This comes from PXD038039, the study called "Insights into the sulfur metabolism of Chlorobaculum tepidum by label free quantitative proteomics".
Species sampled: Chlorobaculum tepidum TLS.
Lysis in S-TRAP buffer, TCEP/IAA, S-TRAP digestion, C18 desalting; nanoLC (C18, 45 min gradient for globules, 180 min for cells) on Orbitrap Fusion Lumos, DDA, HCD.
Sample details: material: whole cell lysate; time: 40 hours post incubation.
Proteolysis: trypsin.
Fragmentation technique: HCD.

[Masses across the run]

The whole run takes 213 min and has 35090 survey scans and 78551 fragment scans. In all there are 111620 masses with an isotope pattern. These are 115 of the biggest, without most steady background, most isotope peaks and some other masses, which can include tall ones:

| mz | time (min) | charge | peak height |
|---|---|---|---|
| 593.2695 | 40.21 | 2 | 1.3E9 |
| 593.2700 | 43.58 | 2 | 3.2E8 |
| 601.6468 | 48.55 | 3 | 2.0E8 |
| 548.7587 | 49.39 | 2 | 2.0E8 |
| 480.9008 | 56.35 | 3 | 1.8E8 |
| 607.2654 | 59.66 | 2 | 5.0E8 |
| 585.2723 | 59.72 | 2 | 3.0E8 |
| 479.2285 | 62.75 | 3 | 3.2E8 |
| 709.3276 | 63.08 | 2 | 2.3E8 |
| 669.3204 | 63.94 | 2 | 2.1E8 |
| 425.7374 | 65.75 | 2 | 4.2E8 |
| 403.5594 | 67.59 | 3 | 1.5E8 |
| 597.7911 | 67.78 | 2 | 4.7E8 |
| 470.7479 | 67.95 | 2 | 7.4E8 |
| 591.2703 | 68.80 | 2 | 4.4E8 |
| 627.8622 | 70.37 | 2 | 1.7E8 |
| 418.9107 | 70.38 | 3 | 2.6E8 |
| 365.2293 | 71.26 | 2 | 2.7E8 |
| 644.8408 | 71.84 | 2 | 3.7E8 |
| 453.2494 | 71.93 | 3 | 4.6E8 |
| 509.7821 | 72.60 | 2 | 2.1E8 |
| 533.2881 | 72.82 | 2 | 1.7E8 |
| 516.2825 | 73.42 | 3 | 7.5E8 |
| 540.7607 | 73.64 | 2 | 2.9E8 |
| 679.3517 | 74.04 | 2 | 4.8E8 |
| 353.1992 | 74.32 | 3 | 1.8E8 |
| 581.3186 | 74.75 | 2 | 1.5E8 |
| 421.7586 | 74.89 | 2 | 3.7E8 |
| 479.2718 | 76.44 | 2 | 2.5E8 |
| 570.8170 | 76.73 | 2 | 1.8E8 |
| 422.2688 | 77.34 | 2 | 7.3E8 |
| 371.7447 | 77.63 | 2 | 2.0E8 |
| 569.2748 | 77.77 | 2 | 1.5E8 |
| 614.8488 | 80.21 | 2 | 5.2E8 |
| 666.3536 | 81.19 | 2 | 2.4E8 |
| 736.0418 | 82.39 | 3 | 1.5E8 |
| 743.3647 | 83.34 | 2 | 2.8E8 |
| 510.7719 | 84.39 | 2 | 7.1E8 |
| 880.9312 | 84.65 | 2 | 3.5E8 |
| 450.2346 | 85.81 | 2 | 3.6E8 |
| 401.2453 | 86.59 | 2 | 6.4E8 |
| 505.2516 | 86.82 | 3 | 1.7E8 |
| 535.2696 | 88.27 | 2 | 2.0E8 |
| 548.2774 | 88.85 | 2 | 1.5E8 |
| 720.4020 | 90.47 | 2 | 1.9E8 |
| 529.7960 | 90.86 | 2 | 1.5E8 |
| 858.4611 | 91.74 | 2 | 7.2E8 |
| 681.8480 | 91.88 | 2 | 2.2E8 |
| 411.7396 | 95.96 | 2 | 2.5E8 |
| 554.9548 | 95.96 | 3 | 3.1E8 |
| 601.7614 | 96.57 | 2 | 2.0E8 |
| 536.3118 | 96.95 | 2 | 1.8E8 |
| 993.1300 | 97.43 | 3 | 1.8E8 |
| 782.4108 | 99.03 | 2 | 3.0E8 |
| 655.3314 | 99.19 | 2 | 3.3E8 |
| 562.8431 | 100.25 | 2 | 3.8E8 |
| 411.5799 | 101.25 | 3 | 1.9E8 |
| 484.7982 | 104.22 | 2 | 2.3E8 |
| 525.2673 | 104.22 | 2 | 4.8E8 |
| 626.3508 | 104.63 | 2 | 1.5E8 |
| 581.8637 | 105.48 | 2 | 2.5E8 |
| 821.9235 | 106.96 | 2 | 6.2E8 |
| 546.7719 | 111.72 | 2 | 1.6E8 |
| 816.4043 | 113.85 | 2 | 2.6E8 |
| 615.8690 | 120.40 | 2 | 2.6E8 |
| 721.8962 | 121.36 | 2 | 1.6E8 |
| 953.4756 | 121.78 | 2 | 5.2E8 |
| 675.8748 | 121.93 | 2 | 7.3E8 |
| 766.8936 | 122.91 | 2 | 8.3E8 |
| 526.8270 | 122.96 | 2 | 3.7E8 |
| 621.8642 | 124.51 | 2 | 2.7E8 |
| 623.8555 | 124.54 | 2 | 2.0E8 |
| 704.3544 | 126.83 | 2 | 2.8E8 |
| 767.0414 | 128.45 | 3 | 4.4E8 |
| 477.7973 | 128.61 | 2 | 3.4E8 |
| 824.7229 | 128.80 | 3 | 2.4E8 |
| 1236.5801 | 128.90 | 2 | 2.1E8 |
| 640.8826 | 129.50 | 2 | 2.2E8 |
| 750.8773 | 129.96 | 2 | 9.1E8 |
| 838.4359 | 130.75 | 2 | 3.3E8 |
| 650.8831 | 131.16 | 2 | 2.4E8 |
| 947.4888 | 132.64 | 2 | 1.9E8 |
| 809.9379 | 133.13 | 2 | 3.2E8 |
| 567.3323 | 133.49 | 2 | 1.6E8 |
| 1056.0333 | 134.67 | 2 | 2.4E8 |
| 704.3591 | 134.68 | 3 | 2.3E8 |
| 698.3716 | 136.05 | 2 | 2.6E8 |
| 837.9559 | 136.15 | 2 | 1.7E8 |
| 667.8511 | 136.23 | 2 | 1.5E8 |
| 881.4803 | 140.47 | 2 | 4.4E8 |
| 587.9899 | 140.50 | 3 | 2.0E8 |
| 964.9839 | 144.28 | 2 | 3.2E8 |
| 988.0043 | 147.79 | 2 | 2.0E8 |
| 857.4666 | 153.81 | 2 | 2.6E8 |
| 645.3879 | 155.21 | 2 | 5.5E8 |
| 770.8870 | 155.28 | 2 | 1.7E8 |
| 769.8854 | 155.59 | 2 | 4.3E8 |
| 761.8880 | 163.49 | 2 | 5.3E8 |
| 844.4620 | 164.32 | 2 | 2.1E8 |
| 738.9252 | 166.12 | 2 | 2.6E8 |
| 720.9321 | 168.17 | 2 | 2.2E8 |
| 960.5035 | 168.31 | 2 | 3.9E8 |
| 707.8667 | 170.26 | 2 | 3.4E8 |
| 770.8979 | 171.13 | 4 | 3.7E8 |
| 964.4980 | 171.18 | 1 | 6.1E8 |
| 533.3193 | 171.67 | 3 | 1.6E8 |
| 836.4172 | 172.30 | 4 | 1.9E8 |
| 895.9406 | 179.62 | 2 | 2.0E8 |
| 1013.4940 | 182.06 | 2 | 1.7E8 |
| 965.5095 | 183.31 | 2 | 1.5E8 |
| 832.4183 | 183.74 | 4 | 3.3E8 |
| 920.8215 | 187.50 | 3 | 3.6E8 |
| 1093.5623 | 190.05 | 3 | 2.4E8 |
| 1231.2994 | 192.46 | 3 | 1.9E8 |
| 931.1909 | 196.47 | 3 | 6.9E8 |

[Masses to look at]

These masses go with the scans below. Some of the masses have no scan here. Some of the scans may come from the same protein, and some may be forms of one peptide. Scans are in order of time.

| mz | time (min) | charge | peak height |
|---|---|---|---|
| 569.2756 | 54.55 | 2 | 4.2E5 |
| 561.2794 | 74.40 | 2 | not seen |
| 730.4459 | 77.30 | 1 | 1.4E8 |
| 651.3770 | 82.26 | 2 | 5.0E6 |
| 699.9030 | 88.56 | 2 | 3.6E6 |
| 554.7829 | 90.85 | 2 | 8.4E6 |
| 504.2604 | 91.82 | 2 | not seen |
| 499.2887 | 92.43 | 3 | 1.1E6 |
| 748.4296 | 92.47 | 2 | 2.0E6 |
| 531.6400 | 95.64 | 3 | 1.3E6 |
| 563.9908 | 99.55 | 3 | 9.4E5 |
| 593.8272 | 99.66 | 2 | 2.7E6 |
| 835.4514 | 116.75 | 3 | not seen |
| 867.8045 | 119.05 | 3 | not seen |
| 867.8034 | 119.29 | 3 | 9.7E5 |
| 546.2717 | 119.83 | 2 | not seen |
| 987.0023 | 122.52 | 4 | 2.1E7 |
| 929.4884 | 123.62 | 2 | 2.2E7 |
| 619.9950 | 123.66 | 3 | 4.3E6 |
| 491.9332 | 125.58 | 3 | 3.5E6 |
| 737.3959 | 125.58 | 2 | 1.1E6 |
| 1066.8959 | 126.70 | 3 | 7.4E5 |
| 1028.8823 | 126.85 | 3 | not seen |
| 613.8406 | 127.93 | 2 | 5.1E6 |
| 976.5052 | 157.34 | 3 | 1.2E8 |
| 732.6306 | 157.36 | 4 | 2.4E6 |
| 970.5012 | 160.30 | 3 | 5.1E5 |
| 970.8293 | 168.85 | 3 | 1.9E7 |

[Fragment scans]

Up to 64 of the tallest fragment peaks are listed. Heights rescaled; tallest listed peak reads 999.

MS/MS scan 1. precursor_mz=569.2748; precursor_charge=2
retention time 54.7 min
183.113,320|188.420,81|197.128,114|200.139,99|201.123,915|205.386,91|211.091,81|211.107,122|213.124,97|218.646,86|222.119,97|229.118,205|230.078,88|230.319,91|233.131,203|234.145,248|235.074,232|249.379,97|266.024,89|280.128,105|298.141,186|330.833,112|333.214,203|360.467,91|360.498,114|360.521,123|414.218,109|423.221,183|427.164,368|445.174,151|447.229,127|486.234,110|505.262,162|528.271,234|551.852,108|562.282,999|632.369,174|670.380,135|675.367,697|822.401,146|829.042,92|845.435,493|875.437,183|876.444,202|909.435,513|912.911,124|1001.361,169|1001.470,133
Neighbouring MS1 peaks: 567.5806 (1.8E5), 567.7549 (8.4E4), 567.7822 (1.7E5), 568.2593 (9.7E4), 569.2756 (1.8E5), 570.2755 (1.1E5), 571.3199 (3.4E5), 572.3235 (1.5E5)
Peaks accounted for: 234.145 y2 +SK | 333.214 y3 +V | 505.262 y5 +GD | 562.282 y6 +G | 675.367 y7 +L | 822.401 y8 +M(ox) | 909.435 y9 +S | 229.118 b2 +EV | 845.435 y9-CH4SO | 211.107 b2-H2O | 298.141 b3-H2O | 445.174 b4-H2O | 201.123 a2 | 230.078 internal GGD | 235.074 internal SM(ox) | 447.229 internal VSM(ox)L
First choice: EVSM(ox)LGGDVSK
Match probability: 99%
From: Phosphopantetheine adenylyltransferase (coaD, Q8KDS9)

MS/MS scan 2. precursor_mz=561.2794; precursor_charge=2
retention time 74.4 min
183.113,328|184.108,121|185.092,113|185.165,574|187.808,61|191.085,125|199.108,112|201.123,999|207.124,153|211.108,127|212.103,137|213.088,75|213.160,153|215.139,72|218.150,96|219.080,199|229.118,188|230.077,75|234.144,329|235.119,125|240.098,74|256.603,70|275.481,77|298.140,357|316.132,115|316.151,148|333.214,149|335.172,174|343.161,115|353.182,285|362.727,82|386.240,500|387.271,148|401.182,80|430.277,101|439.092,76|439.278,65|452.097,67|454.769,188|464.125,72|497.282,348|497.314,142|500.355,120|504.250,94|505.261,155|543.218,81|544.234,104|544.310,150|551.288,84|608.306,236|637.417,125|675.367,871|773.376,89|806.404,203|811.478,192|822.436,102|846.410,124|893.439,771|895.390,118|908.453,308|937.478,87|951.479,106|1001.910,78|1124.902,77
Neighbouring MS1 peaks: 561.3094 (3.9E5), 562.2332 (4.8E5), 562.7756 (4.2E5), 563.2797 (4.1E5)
Relative to scan 1, this peptide measures about 15.99 Da lighter. Recurring here: scan 1's b2, y2, y3, y5 and y7. Shifted by that mass: scan 1's y8 to 806.404, y9 to 893.439.
Peaks accounted for: 234.144 y2 +SK | 333.214 y3 +V | 505.261 y5 +GD | 675.367 y7 +LG | 806.404 y8 +M | 893.439 y9 +S | 229.118 b2 +EV | 316.151 b3 +S | 211.108 b2-H2O | 298.140 b3-H2O | 201.123 a2 | 230.077 internal GGD | 343.161 internal LGGD
First choice: EVSMLGGDVSK
Match probability: 99%
From: Phosphopantetheine adenylyltransferase (coaD, Q8KDS9)

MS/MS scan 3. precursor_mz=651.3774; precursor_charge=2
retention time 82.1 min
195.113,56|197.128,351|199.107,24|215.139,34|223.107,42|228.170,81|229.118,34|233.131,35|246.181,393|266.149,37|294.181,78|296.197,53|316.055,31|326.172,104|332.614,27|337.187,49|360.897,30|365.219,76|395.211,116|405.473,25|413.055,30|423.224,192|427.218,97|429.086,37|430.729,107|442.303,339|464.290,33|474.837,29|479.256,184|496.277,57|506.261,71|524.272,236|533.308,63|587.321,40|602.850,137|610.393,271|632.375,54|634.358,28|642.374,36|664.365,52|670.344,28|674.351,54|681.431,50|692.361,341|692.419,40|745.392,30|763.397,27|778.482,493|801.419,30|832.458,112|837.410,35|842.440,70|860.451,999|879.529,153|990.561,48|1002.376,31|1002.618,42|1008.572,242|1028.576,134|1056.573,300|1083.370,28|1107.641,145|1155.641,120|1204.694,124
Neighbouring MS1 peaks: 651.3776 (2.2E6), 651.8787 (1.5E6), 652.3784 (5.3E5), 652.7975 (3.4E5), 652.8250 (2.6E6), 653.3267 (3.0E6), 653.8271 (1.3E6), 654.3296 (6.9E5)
Peaks accounted for: 246.181 y2 +VK | 442.303 y4 +PV | 610.393 y6 +PA | 681.431 y7 +A | 778.482 y8 +P | 879.529 y9 +T | 1008.572 y10 +E | 1107.641 y11 +V | 1204.694 y12 +P | 602.850 y12(2+) | 195.113 b2 +PP | 294.181 b3 +V | 423.224 b4 +E | 524.272 b5 +T | 692.361 b7 +PA | 860.451 b9 +PA | 1056.573 b11 +PV | 1155.641 b12 +V | 228.170 y2-H2O | 990.561 y10-H2O | 496.277 y10-NH3(2+) | 506.261 b5-H2O | 674.351 b7-H2O | 842.440 b9-H2O | 664.365 a7 | 832.458 a9 | 1028.576 a11 | 642.374 precursor-H2O(2+) | 197.128 internal PV | 199.107 internal TP | 229.118 internal VE | 266.149 internal PAP | 296.197 internal PVV | 326.172 internal PVE | 337.187 internal PAPA | 365.219 internal PAPV | 427.218 internal PVET | 464.290 internal PAPVV | 533.308 internal PAPAPV
First choice: PPVETPAPAPVVK
Match probability: 99%
From: Hemagglutinin-related protein (CT0068, Q8KGA0)

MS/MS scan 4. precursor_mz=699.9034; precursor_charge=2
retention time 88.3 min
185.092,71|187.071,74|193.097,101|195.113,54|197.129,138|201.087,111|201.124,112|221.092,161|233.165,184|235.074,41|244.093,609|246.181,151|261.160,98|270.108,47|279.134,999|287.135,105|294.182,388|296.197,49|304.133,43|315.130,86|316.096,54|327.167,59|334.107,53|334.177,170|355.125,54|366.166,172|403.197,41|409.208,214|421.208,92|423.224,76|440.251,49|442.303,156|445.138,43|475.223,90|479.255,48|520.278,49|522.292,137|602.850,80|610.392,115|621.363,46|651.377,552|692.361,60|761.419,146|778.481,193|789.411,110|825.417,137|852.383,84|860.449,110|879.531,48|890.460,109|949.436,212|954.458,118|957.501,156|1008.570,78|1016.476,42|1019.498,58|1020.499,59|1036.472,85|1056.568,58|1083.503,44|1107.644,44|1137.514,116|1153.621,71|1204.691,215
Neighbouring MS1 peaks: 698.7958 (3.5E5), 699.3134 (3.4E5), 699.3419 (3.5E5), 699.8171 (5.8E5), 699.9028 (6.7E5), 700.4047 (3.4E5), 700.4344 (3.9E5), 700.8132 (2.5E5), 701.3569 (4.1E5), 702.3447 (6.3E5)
Compared with scan 3, this peptide measures about 97.05 Da heavier. The peaks in common include scan 3's y4, y6, y8, y9, y10, y11, y12 and y12(2+). Shifted by that mass: scan 3's b4 to 520.278 (b5 here), b7 to 789.411 (b8 here), b9 to 957.501 (b10 here), b11 to 1153.621 (b12 here).
Peaks accounted for: 246.181 y2 +VK | 442.303 y4 +PV | 610.392 y6 +PA | 778.481 y8 +PA | 879.531 y9 +T | 1008.570 y10 +E | 1107.644 y11 +V | 1204.691 y12 +P | 602.850 y12(2+) | 651.377 y13(2+) +P | 195.113 b2 +PP | 520.278 b5 +PVE | 789.411 b8 +TPA | 957.501 b10 +PA | 1153.621 b12 +PV | 761.419 a8 | 294.182 internal PPV | 296.197 internal PVV | 423.224 internal PPVE
First choice: PPPVETPAPAPVVK
Match probability: 99%
From: Hemagglutinin-related protein (CT0068, Q8KGA0)

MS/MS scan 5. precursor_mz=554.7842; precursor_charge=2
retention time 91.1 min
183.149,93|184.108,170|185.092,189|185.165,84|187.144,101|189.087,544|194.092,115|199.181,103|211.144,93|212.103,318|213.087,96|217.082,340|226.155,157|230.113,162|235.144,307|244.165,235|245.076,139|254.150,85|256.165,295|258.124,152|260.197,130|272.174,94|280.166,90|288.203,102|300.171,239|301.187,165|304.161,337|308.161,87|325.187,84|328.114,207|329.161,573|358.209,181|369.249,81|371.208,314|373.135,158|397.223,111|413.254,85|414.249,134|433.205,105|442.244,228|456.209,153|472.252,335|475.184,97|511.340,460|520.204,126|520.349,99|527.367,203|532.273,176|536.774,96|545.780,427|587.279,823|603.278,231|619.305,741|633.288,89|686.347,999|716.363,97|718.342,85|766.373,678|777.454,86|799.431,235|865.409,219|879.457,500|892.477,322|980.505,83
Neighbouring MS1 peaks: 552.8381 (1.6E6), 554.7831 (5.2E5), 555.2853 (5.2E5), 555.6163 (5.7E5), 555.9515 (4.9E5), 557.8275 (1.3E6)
Peaks accounted for: 304.161 y2 +ER | 433.205 y3 +E | 532.273 y4 +V | 619.305 y5 +S | 766.373 y6 +F | 879.457 y7 +L | 980.505 y8 +T | 230.113 b2 +QT | 258.124 y4-NH3(2+) | 212.103 b2-H2O | 213.087 b2-NH3 | 325.187 b3-H2O | 472.252 b4-H2O | 545.780 precursor-H2O(2+)
First choice: QTLFSVEER
Match probability: 99%
From: Phosphopantetheine adenylyltransferase (coaD, Q8KDS9)

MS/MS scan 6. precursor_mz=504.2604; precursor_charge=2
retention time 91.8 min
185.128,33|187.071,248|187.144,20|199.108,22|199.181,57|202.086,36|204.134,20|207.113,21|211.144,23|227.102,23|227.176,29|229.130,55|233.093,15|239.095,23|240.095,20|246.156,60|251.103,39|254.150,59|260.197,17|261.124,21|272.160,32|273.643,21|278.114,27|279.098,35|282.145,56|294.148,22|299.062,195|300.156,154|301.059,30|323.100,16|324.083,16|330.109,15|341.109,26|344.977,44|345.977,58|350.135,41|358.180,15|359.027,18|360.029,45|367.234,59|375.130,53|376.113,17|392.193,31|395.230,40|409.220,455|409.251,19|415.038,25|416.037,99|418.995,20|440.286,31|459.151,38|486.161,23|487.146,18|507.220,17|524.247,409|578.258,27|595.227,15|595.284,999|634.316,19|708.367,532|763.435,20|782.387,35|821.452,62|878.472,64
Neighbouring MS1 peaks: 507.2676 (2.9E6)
Peaks accounted for: 246.156 y2 +AR | 409.220 y3 +Y | 524.247 y4 +D | 595.284 y5 +A | 708.367 y6 +L | 821.452 y7 +L | 878.472 y8 +G | 187.071 b2 +EG | 300.156 b3 +L | 229.130 y2-NH3 | 392.193 y3-NH3 | 507.220 y4-NH3 | 578.258 y5-NH3 | 282.145 b3-H2O | 395.230 b4-H2O | 272.160 a3 | 185.128 internal LA | 199.181 internal LL-CO | 227.176 internal LL | 251.103 internal DY-CO | 279.098 internal DY | 350.135 internal ADY
First choice: EGLLADYAR
Match probability: 99%
From: Phosphopantetheine adenylyltransferase (coaD, Q8KDS9)

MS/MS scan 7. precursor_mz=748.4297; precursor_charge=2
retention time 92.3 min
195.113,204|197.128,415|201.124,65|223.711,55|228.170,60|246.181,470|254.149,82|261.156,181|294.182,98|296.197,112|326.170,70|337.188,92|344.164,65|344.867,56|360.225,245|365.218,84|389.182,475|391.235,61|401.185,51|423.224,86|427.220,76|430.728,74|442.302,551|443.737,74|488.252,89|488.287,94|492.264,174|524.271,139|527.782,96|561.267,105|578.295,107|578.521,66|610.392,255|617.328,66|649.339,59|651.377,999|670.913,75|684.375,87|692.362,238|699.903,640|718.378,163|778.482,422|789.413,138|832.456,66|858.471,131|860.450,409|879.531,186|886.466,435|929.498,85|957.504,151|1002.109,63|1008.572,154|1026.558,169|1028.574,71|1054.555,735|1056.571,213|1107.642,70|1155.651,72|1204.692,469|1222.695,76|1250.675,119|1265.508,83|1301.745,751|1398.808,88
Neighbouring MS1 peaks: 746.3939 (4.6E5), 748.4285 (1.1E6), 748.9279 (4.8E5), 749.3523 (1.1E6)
Relative to scan 4, this peptide measures about 97.05 Da heavier. The peaks in common include that scan's y4, y6, y8, y9, y10, y11, y12 and y13(2+). Shifted by that mass: that scan's b5 to 617.328 (b6 here), b8 to 886.466 (b9 here), b10 to 1054.555 (b11 here), b12 to 1250.675 (b13 here).
Peaks accounted for: 246.181 y2 +VK | 442.302 y4 +PV | 610.392 y6 +PA | 778.482 y8 +PA | 879.531 y9 +T | 1008.572 y10 +E | 1107.642 y11 +V | 1204.692 y12 +P | 1301.745 y13 +P | 651.377 y13(2+) | 1398.808 y14 +P | 699.903 y14(2+) | 195.113 b2 +PP | 488.287 b5 +PPV | 617.328 b6 +E | 718.378 b7 +T | 886.466 b9 +PA | 1054.555 b11 +PA | 1250.675 b13 +PV | 228.170 y2-H2O | 858.471 a9 | 1026.558 a11 | 197.128 internal PV | 294.182 internal PPV | 296.197 internal PVV | 326.170 internal PVE | 337.188 internal PAPA | 365.218 internal PAPV | 391.235 internal PPPV | 423.224 internal PPVE | 427.220 internal PVET | 524.271 internal PPVET
First choice: PPPPVETPAPAPVVK
Match probability: 99%
From: Hemagglutinin-related protein (CT0068, Q8KGA0)

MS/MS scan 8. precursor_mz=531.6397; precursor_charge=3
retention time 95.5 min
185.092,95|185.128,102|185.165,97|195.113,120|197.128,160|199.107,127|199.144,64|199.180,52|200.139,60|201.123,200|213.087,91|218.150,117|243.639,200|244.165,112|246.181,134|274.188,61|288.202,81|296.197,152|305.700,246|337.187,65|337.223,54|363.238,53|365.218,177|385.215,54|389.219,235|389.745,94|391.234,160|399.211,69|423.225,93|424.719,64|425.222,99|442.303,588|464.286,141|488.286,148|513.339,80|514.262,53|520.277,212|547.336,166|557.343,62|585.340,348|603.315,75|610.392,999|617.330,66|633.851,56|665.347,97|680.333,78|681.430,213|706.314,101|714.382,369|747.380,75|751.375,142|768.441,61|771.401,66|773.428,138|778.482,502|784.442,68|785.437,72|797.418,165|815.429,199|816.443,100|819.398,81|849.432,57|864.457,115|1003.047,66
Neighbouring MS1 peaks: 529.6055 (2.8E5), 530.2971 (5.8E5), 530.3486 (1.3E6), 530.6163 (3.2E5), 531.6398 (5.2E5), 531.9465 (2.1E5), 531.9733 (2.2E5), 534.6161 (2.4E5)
Compared with scan 7, the neutral mass is about 97.05 Da heavier. The peaks in common include scan 7's b2, y2, y4, y6 and y8. Moved by the same mass: that scan's b5 to 585.340 (b6 here), b6 to 714.382 (b7 here), b7 to 815.429 (b8 here).
Peaks accounted for: 246.181 y2 +VK | 442.303 y4 +PV | 513.339 y5 +A | 610.392 y6 +P | 305.700 y6(2+) | 681.430 y7 +A | 778.482 y8 +P | 389.745 y8(2+) | 195.113 b2 +PP | 389.219 b4 +PP | 585.340 b6 +PV | 714.382 b7 +E | 815.429 b8 +T | 797.418 b8-H2O | 557.343 a6 | 197.128 internal PV | 199.107 internal TP | 199.144 internal VV | 296.197 internal PVV | 337.187 internal PAPA | 365.218 internal PAPV | 391.234 internal PPPV | 423.225 internal PPVE | 464.286 internal PAPVV | 488.286 internal PPPPV | 520.277 internal PPPVE | 617.330 internal PPPPVE
First choice: PPPPPVETPAPAPVVK
Match probability: 99%
From: Hemagglutinin-related protein (CT0068, Q8KGA0)

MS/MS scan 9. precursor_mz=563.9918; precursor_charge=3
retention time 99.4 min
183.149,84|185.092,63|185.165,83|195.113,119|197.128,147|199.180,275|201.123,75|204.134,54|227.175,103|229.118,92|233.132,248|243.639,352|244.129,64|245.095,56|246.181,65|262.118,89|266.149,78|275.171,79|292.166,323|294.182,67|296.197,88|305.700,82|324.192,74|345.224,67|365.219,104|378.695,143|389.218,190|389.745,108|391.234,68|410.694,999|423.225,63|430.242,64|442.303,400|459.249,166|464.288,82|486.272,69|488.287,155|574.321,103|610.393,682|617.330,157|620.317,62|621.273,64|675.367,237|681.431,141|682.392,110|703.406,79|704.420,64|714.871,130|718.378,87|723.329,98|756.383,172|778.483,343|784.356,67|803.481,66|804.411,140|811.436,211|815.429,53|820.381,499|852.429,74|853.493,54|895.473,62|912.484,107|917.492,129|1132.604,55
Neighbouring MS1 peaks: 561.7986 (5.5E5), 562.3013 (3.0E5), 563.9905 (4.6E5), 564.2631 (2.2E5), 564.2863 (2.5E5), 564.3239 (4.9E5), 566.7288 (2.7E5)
Compared with scan 8, the neutral mass is about 97.06 Da heavier. Recurring here: scan 8's b4, y2, y4, y6, y6(2+), y7, y8 and y8(2+). Moved by the same mass: scan 8's b6 to 682.392 (b7 here), b7 to 811.436 (b8 here), b8 to 912.484 (b9 here).
Peaks accounted for: 246.181 y2 +VK | 442.303 y4 +PV | 610.393 y6 +PA | 305.700 y6(2+) | 681.431 y7 +A | 778.483 y8 +P | 389.745 y8(2+) | 195.113 b2 +PP | 292.166 b3 +P | 389.218 b4 +P | 486.272 b5 +P | 682.392 b7 +PV | 811.436 b8 +E | 912.484 b9 +T | 266.149 internal PAP | 294.182 internal PPV | 296.197 internal PVV | 365.219 internal PAPV | 391.234 internal PPPV | 423.225 internal PPVE | 464.288 internal PAPVV | 488.287 internal PPPPV | 617.330 internal PPPPVE
First choice: PPPPPPVETPAPAPVVK
Match probability: 99%
From: Hemagglutinin-related protein (CT0068, Q8KGA0)

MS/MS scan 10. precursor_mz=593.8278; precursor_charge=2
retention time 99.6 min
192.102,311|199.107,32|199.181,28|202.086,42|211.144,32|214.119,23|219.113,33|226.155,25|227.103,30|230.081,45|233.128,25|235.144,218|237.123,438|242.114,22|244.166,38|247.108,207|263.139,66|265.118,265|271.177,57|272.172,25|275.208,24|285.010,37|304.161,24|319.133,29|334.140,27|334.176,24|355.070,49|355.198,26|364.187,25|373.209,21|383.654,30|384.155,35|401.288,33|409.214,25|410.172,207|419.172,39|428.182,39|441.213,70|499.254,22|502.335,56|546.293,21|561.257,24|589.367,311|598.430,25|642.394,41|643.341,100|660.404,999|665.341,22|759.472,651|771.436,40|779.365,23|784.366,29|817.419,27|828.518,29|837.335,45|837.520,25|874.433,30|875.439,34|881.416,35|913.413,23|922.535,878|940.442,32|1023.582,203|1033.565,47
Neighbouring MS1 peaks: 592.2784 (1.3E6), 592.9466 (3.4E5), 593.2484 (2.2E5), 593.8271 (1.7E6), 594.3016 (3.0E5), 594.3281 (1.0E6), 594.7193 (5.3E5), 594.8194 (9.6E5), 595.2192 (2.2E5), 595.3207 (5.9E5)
Peaks accounted for: 401.288 y3 +IIR | 502.335 y4 +T | 589.367 y5 +S | 660.404 y6 +A | 759.472 y7 +V | 922.535 y8 +Y | 1023.582 y9 +T | 265.118 b2 +YT | 428.182 b3 +Y | 271.177 y2-NH3 | 642.394 y6-H2O | 247.108 b2-H2O | 410.172 b3-H2O | 237.123 a2 | 235.144 internal YV-CO | 263.139 internal YV | 334.176 internal YVA | 364.187 internal TYV | 373.209 internal ASTI
First choice: YTYVASTIIR
Match probability: 99%
From: Phosphopantetheine adenylyltransferase (coaD, Q8KDS9)

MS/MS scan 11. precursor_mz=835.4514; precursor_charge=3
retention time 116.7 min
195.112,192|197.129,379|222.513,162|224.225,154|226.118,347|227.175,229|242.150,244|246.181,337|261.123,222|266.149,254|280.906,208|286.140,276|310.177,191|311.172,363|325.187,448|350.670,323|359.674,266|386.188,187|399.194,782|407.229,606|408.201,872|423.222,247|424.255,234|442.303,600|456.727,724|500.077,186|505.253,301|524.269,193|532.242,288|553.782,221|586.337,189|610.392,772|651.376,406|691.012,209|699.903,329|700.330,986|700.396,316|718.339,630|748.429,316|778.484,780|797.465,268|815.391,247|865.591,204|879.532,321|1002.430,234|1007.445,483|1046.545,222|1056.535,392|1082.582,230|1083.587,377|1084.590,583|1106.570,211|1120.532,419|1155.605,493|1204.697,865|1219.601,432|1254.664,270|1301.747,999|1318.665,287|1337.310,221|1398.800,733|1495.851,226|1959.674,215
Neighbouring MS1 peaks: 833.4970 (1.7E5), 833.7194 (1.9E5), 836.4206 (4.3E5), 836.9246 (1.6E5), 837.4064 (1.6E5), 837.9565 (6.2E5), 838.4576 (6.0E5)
Against scan 9, this peptide measures about 814.38 Da heavier. Shared peaks include that scan's y2, y4, y6 and y8.
Peaks accounted for: 246.181 y2 +VK | 442.303 y4 +PV | 610.392 y6 +PA | 778.484 y8 +PA | 879.532 y9 +T | 1204.697 y12 +PVE | 1301.747 y13 +P | 651.376 y13(2+) | 1398.800 y14 +P | 699.903 y14(2+) | 1495.851 y15 +P | 748.429 y15(2+) | 266.149 b3 +PAP | 718.339 b7 | 815.391 b8 +P | 700.330 b7-H2O | 286.140 internal PST | 423.222 internal PPVE | 524.269 internal PPVET
First choice: PAPSTYTPPPPPPPVETPAPAPVVK
Match probability: 99%
From: Hemagglutinin-related protein (CT0068, Q8KGA0)

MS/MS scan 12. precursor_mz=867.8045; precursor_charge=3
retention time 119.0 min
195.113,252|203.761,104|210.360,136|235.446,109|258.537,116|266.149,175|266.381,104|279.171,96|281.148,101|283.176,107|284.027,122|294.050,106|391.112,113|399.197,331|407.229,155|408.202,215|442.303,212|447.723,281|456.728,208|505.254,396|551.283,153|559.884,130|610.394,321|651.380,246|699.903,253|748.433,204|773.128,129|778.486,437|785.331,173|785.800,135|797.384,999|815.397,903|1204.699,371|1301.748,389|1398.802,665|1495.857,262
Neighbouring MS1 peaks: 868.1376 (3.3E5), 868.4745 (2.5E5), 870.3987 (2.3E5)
Compared with scan 11, this peptide measures about 97.06 Da heavier. Recurring here: scan 11's y8, y12, y13, y13(2+), y14, y14(2+), y15 and y15(2+). Moved by the same mass: that scan's b7 to 815.397 (b8 here).
Peaks accounted for: 442.303 y4 | 610.394 y6 +PA | 778.486 y8 +PA | 1204.699 y12 | 1301.748 y13 +P | 651.380 y13(2+) | 1398.802 y14 +P | 699.903 y14(2+) | 1495.857 y15 +P | 748.433 y15(2+) | 195.113 b2 +PP | 266.149 b3 +A | 551.283 b6 +PST | 815.397 b8 +YT | 797.384 b8-H2O
First choice: PPAPSTYTPPPPPPPVETPAPAPVVK
Match probability: 90%
From: Hemagglutinin-related protein (CT0068, Q8KGA0)

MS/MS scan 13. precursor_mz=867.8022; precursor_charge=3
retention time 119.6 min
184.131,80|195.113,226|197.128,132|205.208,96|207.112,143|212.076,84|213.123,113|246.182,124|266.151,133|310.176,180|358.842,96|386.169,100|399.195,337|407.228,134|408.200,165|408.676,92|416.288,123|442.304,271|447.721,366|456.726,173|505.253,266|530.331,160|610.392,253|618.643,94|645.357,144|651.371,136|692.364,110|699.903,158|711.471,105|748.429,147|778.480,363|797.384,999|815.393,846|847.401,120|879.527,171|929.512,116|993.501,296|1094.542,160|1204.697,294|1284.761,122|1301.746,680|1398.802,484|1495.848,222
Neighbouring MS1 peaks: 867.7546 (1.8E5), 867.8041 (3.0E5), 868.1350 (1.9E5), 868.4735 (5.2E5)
The same precursor as scan 12. The peaks in common include that scan's y8, y12, y13, y13(2+), y14, y14(2+), y15 and y15(2+).
Peaks accounted for: 246.182 y2 +VK | 442.304 y4 +PV | 610.392 y6 +PA | 778.480 y8 +PA | 879.527 y9 +T | 1204.697 y12 +PVE | 1301.746 y13 +P | 651.371 y13(2+) | 1398.802 y14 +P | 699.903 y14(2+) | 1495.848 y15 +P | 748.429 y15(2+) | 195.113 b2 +PP | 266.151 b3 +A | 815.393 b8 | 797.384 b8-H2O | 197.128 internal PV
First choice: PPAPSTYTPPPPPPPVETPAPAPVVK
Match probability: 90%
From: Hemagglutinin-related protein (CT0068, Q8KGA0)

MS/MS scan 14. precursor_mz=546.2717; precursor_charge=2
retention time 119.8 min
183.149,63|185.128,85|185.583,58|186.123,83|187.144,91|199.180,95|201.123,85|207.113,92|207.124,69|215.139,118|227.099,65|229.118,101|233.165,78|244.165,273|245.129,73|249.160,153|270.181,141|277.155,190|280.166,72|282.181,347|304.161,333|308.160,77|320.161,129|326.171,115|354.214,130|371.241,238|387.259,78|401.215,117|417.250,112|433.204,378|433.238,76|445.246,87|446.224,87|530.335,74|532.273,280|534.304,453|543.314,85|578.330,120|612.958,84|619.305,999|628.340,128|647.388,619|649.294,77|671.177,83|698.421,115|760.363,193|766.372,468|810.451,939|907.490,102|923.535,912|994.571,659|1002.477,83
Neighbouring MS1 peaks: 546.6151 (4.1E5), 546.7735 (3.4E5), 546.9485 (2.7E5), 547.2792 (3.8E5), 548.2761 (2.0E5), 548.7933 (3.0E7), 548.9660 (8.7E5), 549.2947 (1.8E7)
Relative to scan 5, the neutral mass is about 17.03 Da lighter. Shared peaks include scan 5's y2, y3, y4, y5 and y6.
Peaks accounted for: 304.161 y2 +ER | 433.204 y3 +E | 532.273 y4 +V | 619.305 y5 +S | 766.372 y6 +F | 326.171 b3 +(pyro)-QTL | 308.160 b3-H2O
First choice: (pyro)-QTLFSVEER
Match probability: 99%
From: Phosphopantetheine adenylyltransferase (coaD, Q8KDS9)

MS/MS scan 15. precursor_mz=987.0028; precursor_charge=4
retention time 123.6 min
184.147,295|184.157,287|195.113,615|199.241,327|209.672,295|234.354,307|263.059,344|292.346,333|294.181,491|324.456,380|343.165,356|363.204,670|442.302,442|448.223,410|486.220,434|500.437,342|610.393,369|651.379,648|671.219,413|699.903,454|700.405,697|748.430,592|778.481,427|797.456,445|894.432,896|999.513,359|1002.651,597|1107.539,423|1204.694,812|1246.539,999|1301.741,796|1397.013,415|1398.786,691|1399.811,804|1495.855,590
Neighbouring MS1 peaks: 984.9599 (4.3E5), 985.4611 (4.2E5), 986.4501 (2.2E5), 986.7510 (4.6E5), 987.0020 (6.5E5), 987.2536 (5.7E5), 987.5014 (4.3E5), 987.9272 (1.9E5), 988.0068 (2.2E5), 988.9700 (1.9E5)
Compared with scan 12, the neutral mass is about 1343.59 Da heavier. Shared peaks include that scan's y6, y8, y12, y13, y13(2+), y14(2+), y15 and y15(2+).
Peaks accounted for: 442.302 y4 | 610.393 y6 +PA | 778.481 y8 +PA | 1204.694 y12 | 1301.741 y13 +P | 651.379 y13(2+) | 699.903 y14(2+) +P | 1495.855 y15 +P | 748.430 y15(2+) | 294.181 internal VPP | 363.204 internal PPPA | 700.405 y14(2+) M+1
First choice: (ac)-MSGTAWANGTEVPPPAPSTYTPPPPPPPVETPAPAPVVK
Match probability: 60%
From: Hemagglutinin-related protein (CT0068, Q8KGA0), if the peptide is right

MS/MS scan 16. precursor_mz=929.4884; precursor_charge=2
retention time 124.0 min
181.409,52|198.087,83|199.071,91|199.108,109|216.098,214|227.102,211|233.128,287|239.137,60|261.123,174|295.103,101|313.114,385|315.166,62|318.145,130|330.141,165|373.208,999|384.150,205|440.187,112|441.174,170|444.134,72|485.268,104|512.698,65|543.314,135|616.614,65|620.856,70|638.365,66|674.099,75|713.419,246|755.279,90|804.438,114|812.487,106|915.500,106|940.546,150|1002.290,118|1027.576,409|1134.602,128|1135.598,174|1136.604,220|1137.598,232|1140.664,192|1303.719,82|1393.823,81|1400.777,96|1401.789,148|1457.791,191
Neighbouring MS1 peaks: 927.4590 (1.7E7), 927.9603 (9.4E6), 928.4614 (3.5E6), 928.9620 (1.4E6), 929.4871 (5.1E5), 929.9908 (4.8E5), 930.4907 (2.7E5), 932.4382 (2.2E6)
Peaks accounted for: 373.208 y3 +PEK | 543.314 y5 +GL | 713.419 y7 +GL | 812.487 y8 +V | 940.546 y10 +GA | 1027.576 y11 +S | 1140.664 y12 +I | 1303.719 y13 +Y | 1400.777 y14 +P | 1457.791 y15 +G | 216.098 b2 +QS | 330.141 b3 +N | 198.087 b2-H2O | 199.071 b2-NH3 | 313.114 b3-NH3 | 384.150 b4-NH3 | 440.187 b5-H2O | 441.174 b5-NH3 | 199.108 internal PE-CO | 227.102 internal PE | 233.128 internal PY-CO | 261.123 internal PY | 315.166 internal SGAV | 318.145 internal GPY | 1401.789 y14 M+1
First choice: QSNAGPYISGAVGLGLPEK
Match probability: 99%
From: Hemagglutinin-related protein (CT0068, Q8KGA0)

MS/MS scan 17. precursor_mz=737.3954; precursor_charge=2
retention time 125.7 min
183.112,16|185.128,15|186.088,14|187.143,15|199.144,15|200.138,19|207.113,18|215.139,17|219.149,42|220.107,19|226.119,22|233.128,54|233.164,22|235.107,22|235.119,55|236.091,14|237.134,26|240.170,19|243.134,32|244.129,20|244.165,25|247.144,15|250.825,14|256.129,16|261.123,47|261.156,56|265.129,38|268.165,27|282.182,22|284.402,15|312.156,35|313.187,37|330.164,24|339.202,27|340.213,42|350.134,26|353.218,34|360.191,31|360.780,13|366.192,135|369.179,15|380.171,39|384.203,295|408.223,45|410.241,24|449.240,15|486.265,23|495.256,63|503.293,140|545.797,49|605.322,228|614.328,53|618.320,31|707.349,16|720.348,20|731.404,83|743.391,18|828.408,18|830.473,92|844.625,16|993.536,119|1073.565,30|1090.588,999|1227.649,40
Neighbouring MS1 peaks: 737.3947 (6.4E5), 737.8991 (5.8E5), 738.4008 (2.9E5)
Peaks accounted for: 503.293 y4 | 618.320 y5 +D | 731.404 y6 +L | 830.473 y7 +V | 993.536 y8 +Y | 1090.588 y9 +P | 545.797 y9(2+) | 1227.649 y10 +H | 614.328 y10(2+) | 247.144 b2 +FV | 384.203 b3 +H | 743.391 b6 +PYV | 486.265 y4-NH3 | 1073.565 y9-NH3 | 605.322 y10-H2O(2+) | 366.192 b3-H2O | 219.149 a2 | 233.128 internal PY-CO | 235.119 internal HP | 237.134 internal VH | 261.123 internal PY | 360.191 internal PYV
First choice: FVHPYVLDQLSR
Match probability: 99%
From: Phosphopantetheine adenylyltransferase (coaD, Q8KDS9)

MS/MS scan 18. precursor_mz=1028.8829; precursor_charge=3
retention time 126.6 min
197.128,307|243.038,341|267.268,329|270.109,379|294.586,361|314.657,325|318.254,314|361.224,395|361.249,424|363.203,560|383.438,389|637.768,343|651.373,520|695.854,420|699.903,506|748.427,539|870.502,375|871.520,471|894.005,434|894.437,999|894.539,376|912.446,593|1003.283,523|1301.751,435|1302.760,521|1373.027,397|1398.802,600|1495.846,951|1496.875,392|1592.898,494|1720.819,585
Against scan 12, the neutral mass is about 483.24 Da heavier. The peaks in common include that scan's y13, y13(2+), y14, y14(2+), y15 and y15(2+).
Peaks accounted for: 1301.751 y13 | 651.373 y13(2+) | 1398.802 y14 +P | 699.903 y14(2+) | 1495.846 y15 +P | 748.427 y15(2+) | 1592.898 y16 +P | 894.005 y18(2+) +PP | 270.109 b3-H2O | 363.203 internal PPPA | 1302.760 y13 M+1
First choice: GTEVPPPAPSTYTPPPPPPPVETPAPAPVVK
Match probability: 60%
From: Hemagglutinin-related protein (CT0068, Q8KGA0), if the peptide is right

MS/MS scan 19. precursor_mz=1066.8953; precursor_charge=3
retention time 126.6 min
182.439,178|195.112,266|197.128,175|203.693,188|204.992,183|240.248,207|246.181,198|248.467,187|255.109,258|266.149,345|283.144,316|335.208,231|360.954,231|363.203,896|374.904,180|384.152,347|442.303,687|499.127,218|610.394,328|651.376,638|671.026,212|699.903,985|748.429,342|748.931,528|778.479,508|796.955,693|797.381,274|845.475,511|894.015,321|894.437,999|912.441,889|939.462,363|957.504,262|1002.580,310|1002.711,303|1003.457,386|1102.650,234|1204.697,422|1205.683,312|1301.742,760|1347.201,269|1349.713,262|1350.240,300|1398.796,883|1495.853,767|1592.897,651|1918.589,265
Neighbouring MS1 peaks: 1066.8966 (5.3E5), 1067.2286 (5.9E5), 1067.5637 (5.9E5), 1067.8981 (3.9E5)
Compared with scan 12, this peptide measures about 597.27 Da heavier. Shared peaks include scan 12's y8, y12, y13, y13(2+), y14, y14(2+), y15 and y15(2+).
Peaks accounted for: 246.181 y2 +VK | 442.303 y4 +PV | 610.394 y6 +PA | 778.479 y8 +PA | 1204.697 y12 | 1301.742 y13 +P | 651.376 y13(2+) | 1398.796 y14 +P | 699.903 y14(2+) | 1495.853 y15 +P | 748.429 y15(2+) | 1592.897 y16 +P | 796.955 y16(2+) | 845.475 y17(2+) +P | 894.015 y18(2+) +P | 1349.713 y27(2+) | 255.109 b3-H2O | 384.152 b4-H2O | 195.112 internal PP | 197.128 internal VP | 266.149 internal PPA | 363.203 internal PPPA | 748.931 y15(2+) M+1
First choice: NGTEVPPPAPSTYTPPPPPPPVETPAPAPVVK
Match probability: 90%
From: Hemagglutinin-related protein (CT0068, Q8KGA0)

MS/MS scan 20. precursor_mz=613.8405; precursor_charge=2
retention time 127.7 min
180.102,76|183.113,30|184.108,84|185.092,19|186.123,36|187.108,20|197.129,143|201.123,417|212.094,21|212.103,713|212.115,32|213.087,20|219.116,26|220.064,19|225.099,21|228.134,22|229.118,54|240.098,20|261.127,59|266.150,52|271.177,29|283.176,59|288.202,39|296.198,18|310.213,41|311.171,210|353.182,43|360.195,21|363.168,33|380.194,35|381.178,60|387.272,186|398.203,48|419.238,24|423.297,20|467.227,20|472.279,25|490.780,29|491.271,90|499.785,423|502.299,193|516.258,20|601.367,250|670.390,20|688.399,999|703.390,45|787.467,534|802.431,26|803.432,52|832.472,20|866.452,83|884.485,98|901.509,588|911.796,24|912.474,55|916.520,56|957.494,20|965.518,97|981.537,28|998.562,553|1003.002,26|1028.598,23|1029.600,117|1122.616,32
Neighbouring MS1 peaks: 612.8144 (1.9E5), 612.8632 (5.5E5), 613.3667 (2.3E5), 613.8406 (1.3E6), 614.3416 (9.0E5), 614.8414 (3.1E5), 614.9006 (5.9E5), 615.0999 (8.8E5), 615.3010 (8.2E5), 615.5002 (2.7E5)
Peaks accounted for: 288.202 y2 +LR | 387.272 y3 +V | 502.299 y4 +D | 601.367 y5 +V | 688.399 y6 +S | 787.467 y7 +V | 901.509 y8 +N | 998.562 y9 +P | 499.785 y9(2+) | 229.118 b2 +DL | 271.177 y2-NH3 | 670.390 y6-H2O | 884.485 y8-NH3 | 981.537 y9-NH3 | 490.780 y9-H2O(2+) | 491.271 y9-NH3(2+) | 201.123 a2 | 184.108 internal PN-CO | 187.108 internal VS | 212.103 internal PN | 311.171 internal PNV | 398.203 internal PNVS
First choice: DLPNVSVDVLR
Match probability: 99%
From: Phosphopantetheine adenylyltransferase (coaD, Q8KDS9)

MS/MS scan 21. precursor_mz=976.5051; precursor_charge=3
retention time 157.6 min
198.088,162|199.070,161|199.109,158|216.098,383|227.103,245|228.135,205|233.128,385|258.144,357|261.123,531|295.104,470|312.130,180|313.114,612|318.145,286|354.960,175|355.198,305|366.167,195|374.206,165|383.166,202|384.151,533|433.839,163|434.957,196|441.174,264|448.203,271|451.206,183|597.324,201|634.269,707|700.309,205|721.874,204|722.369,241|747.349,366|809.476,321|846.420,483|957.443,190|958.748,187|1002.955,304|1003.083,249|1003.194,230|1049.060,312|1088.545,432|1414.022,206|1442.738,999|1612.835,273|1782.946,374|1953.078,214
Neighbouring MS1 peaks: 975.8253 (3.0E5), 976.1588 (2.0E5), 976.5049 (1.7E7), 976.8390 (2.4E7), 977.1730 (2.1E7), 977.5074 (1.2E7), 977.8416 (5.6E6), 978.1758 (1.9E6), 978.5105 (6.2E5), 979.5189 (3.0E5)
Relative to scan 16, the neutral mass is about 1069.53 Da heavier. Shared peaks include scan 16's b2. Shifted by that mass: scan 16's y3 to 1442.738 (y13 here), y5 to 1612.835 (y15 here), y7 to 1782.946 (y17 here).
Peaks accounted for: 448.203 y4 | 634.269 y6 +GE | 747.349 y7 +L | 846.420 y8 +V | 1088.545 y10 +LE | 1442.738 y13 +PEK | 721.874 y13(2+) | 1612.835 y15 +GL | 1782.946 y17 +GL | 1049.060 y21(2+) | 216.098 b2 +QS | 258.144 y2-H2O | 198.088 b2-H2O | 199.070 b2-NH3 | 312.130 b3-H2O | 313.114 b3-NH3 | 383.166 b4-H2O | 384.151 b4-NH3 | 441.174 b5-NH3 | 700.309 b7-H2O | 957.443 b10-H2O | 199.109 internal PE-CO | 227.103 internal PE | 228.135 internal GAV | 233.128 internal PY-CO | 261.123 internal PY | 318.145 internal GPY | 355.198 internal PEK | 374.206 internal PYI | 597.324 internal PEKLE
First choice: QSNAGPYISGAVGLGLPEKLEVLGEGDEK
Match probability: 90%
From: Hemagglutinin-related protein (CT0068, Q8KGA0)

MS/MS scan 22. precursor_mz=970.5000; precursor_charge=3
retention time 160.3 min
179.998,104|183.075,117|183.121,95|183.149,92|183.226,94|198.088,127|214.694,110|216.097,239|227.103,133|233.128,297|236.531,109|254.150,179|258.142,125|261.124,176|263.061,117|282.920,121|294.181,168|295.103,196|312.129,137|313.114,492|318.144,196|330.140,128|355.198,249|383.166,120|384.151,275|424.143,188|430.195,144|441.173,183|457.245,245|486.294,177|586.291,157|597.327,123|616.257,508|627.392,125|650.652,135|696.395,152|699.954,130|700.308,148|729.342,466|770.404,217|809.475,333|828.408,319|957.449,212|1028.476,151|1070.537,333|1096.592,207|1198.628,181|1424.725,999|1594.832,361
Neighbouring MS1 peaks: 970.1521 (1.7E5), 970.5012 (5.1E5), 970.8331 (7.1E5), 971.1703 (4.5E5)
Peaks accounted for: 430.195 y4 | 616.257 y6 +GE | 729.342 y7 +L | 828.408 y8 +V | 957.449 y9 +E | 1070.537 y10 +L | 1198.628 y11 +K | 1424.725 y13 +PE | 1594.832 y15 +GL | 1096.592 y22(2+) | 216.097 b2 +QS | 330.140 b3 +N | 258.142 y2-H2O | 198.088 b2-H2O | 312.129 b3-H2O | 313.114 b3-NH3 | 383.166 b4-H2O | 384.151 b4-NH3 | 441.173 b5-NH3 | 700.308 b7-H2O | 1028.476 b11-H2O | 227.103 internal PE | 233.128 internal PY-CO | 261.124 internal PY | 318.144 internal GPY | 355.198 internal PEK | 597.327 internal PEKLE | 696.395 internal PEKLEV
First choice: QSNAGPYISGAVGLGLPEKLEVLGEGD(-h2o)EK
Match probability: 20%
Alternatives: QSNAGPYISGAVGLGLPEKLEVLGEGDE(-h2o)K - 20%
From: Hemagglutinin-related protein (CT0068, Q8KGA0), if the peptide is right

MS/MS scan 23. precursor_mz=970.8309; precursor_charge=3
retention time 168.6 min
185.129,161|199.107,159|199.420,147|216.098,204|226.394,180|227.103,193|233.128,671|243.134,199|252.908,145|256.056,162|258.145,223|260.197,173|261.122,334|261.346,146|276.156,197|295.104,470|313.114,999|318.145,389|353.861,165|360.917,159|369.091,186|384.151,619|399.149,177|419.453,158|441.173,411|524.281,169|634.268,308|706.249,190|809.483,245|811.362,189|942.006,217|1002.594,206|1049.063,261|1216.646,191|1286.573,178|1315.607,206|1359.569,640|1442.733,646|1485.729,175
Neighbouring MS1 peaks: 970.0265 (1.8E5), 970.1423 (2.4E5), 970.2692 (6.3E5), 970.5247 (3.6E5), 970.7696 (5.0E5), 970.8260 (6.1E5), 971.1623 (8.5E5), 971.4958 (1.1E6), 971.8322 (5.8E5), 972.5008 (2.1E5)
Relative to scan 21, this peptide measures about 17.02 Da lighter. Recurring here: that scan's y6, y13 and y21(2+).
Peaks accounted for: 276.156 y2 +EK | 634.268 y6 | 1216.646 y11 | 1442.733 y13 +PE | 1049.063 y21(2+) | 313.114 b3 +(pyro)-QSN | 384.151 b4 +A | 441.173 b5 +G | 258.145 y2-H2O | 295.104 b3-H2O | 216.098 internal SGA | 318.145 internal GPY
First choice: (pyro)-QSNAGPYISGAVGLGLPEKLEVLGEGDEK
Match probability: 90%
From: Hemagglutinin-related protein (CT0068, Q8KGA0)

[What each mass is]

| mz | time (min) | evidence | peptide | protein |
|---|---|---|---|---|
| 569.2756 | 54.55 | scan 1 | EVSM(ox)LGGDVSK | coaD |
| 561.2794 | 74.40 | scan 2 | EVSMLGGDVSK | coaD |
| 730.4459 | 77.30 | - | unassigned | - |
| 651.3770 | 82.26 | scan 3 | PPVETPAPAPVVK | Hemagglutinin-related protein (Q8KGA0) |
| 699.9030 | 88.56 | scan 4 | PPPVETPAPAPVVK | Hemagglutinin-related protein (Q8KGA0) |
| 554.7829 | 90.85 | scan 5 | QTLFSVEER | coaD |
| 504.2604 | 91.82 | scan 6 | EGLLADYAR | coaD |
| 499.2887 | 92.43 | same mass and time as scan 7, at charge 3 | PPPPVETPAPAPVVK | Hemagglutinin-related protein (Q8KGA0) |
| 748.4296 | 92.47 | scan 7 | PPPPVETPAPAPVVK | Hemagglutinin-related protein (Q8KGA0) |
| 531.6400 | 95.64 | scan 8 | PPPPPVETPAPAPVVK | Hemagglutinin-related protein (Q8KGA0) |
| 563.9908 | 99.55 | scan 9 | PPPPPPVETPAPAPVVK | Hemagglutinin-related protein (Q8KGA0) |
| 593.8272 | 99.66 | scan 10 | YTYVASTIIR | coaD |
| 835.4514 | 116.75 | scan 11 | PAPSTYTPPPPPPPVETPAPAPVVK | Hemagglutinin-related protein (Q8KGA0) |
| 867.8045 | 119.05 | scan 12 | PPAPSTYTPPPPPPPVETPAPAPVVK | Hemagglutinin-related protein (Q8KGA0) |
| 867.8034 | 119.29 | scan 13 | PPAPSTYTPPPPPPPVETPAPAPVVK | Hemagglutinin-related protein (Q8KGA0) |
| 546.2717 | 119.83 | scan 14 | (pyro)-QTLFSVEER | coaD |
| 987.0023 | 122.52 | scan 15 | (ac)-MSGTAWANGTEVPPPAPSTYTPPPPPPPVETPAPAPVVK (uncertain) | Hemagglutinin-related protein (Q8KGA0), if the peptide is right |
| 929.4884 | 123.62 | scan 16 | QSNAGPYISGAVGLGLPEK | Hemagglutinin-related protein (Q8KGA0) |
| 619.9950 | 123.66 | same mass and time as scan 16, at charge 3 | QSNAGPYISGAVGLGLPEK | Hemagglutinin-related protein (Q8KGA0) |
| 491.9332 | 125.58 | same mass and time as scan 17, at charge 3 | FVHPYVLDQLSR | coaD |
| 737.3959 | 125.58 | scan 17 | FVHPYVLDQLSR | coaD |
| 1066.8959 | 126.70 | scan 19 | NGTEVPPPAPSTYTPPPPPPPVETPAPAPVVK | Hemagglutinin-related protein (Q8KGA0) |
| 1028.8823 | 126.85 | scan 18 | GTEVPPPAPSTYTPPPPPPPVETPAPAPVVK (uncertain) | Hemagglutinin-related protein (Q8KGA0), if the peptide is right |
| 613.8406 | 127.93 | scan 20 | DLPNVSVDVLR | coaD |
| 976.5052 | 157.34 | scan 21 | QSNAGPYISGAVGLGLPEKLEVLGEGDEK | Hemagglutinin-related protein (Q8KGA0) |
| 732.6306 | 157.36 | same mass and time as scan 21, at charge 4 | QSNAGPYISGAVGLGLPEKLEVLGEGDEK | Hemagglutinin-related protein (Q8KGA0) |
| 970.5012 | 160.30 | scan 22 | QSNAGPYISGAVGLGLPEKLEVLGEGD(-h2o)EK (only a guess) | Hemagglutinin-related protein (Q8KGA0), if the peptide is right |
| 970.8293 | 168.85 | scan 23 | (pyro)-QSNAGPYISGAVGLGLPEKLEVLGEGDEK | Hemagglutinin-related protein (Q8KGA0) |

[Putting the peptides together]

- Scans 1, 2, 5, 6, 10, 14, 17 and 20: 6 peptides of Phosphopantetheine adenylyltransferase (coaD, Q8KDS9). These scans cover residues 43-51, 61-80 and 125-157 of its 165 residues.
- Scans 3, 4, 7, 8, 9, 11, 12, 13, 16, 19, 21 and 23: 10 peptides of Hemagglutinin-related protein (CT0068, Q8KGA0). These scans cover residues 8-68 of its 209 residues. Scans 15, 18 and 22 may belong here too.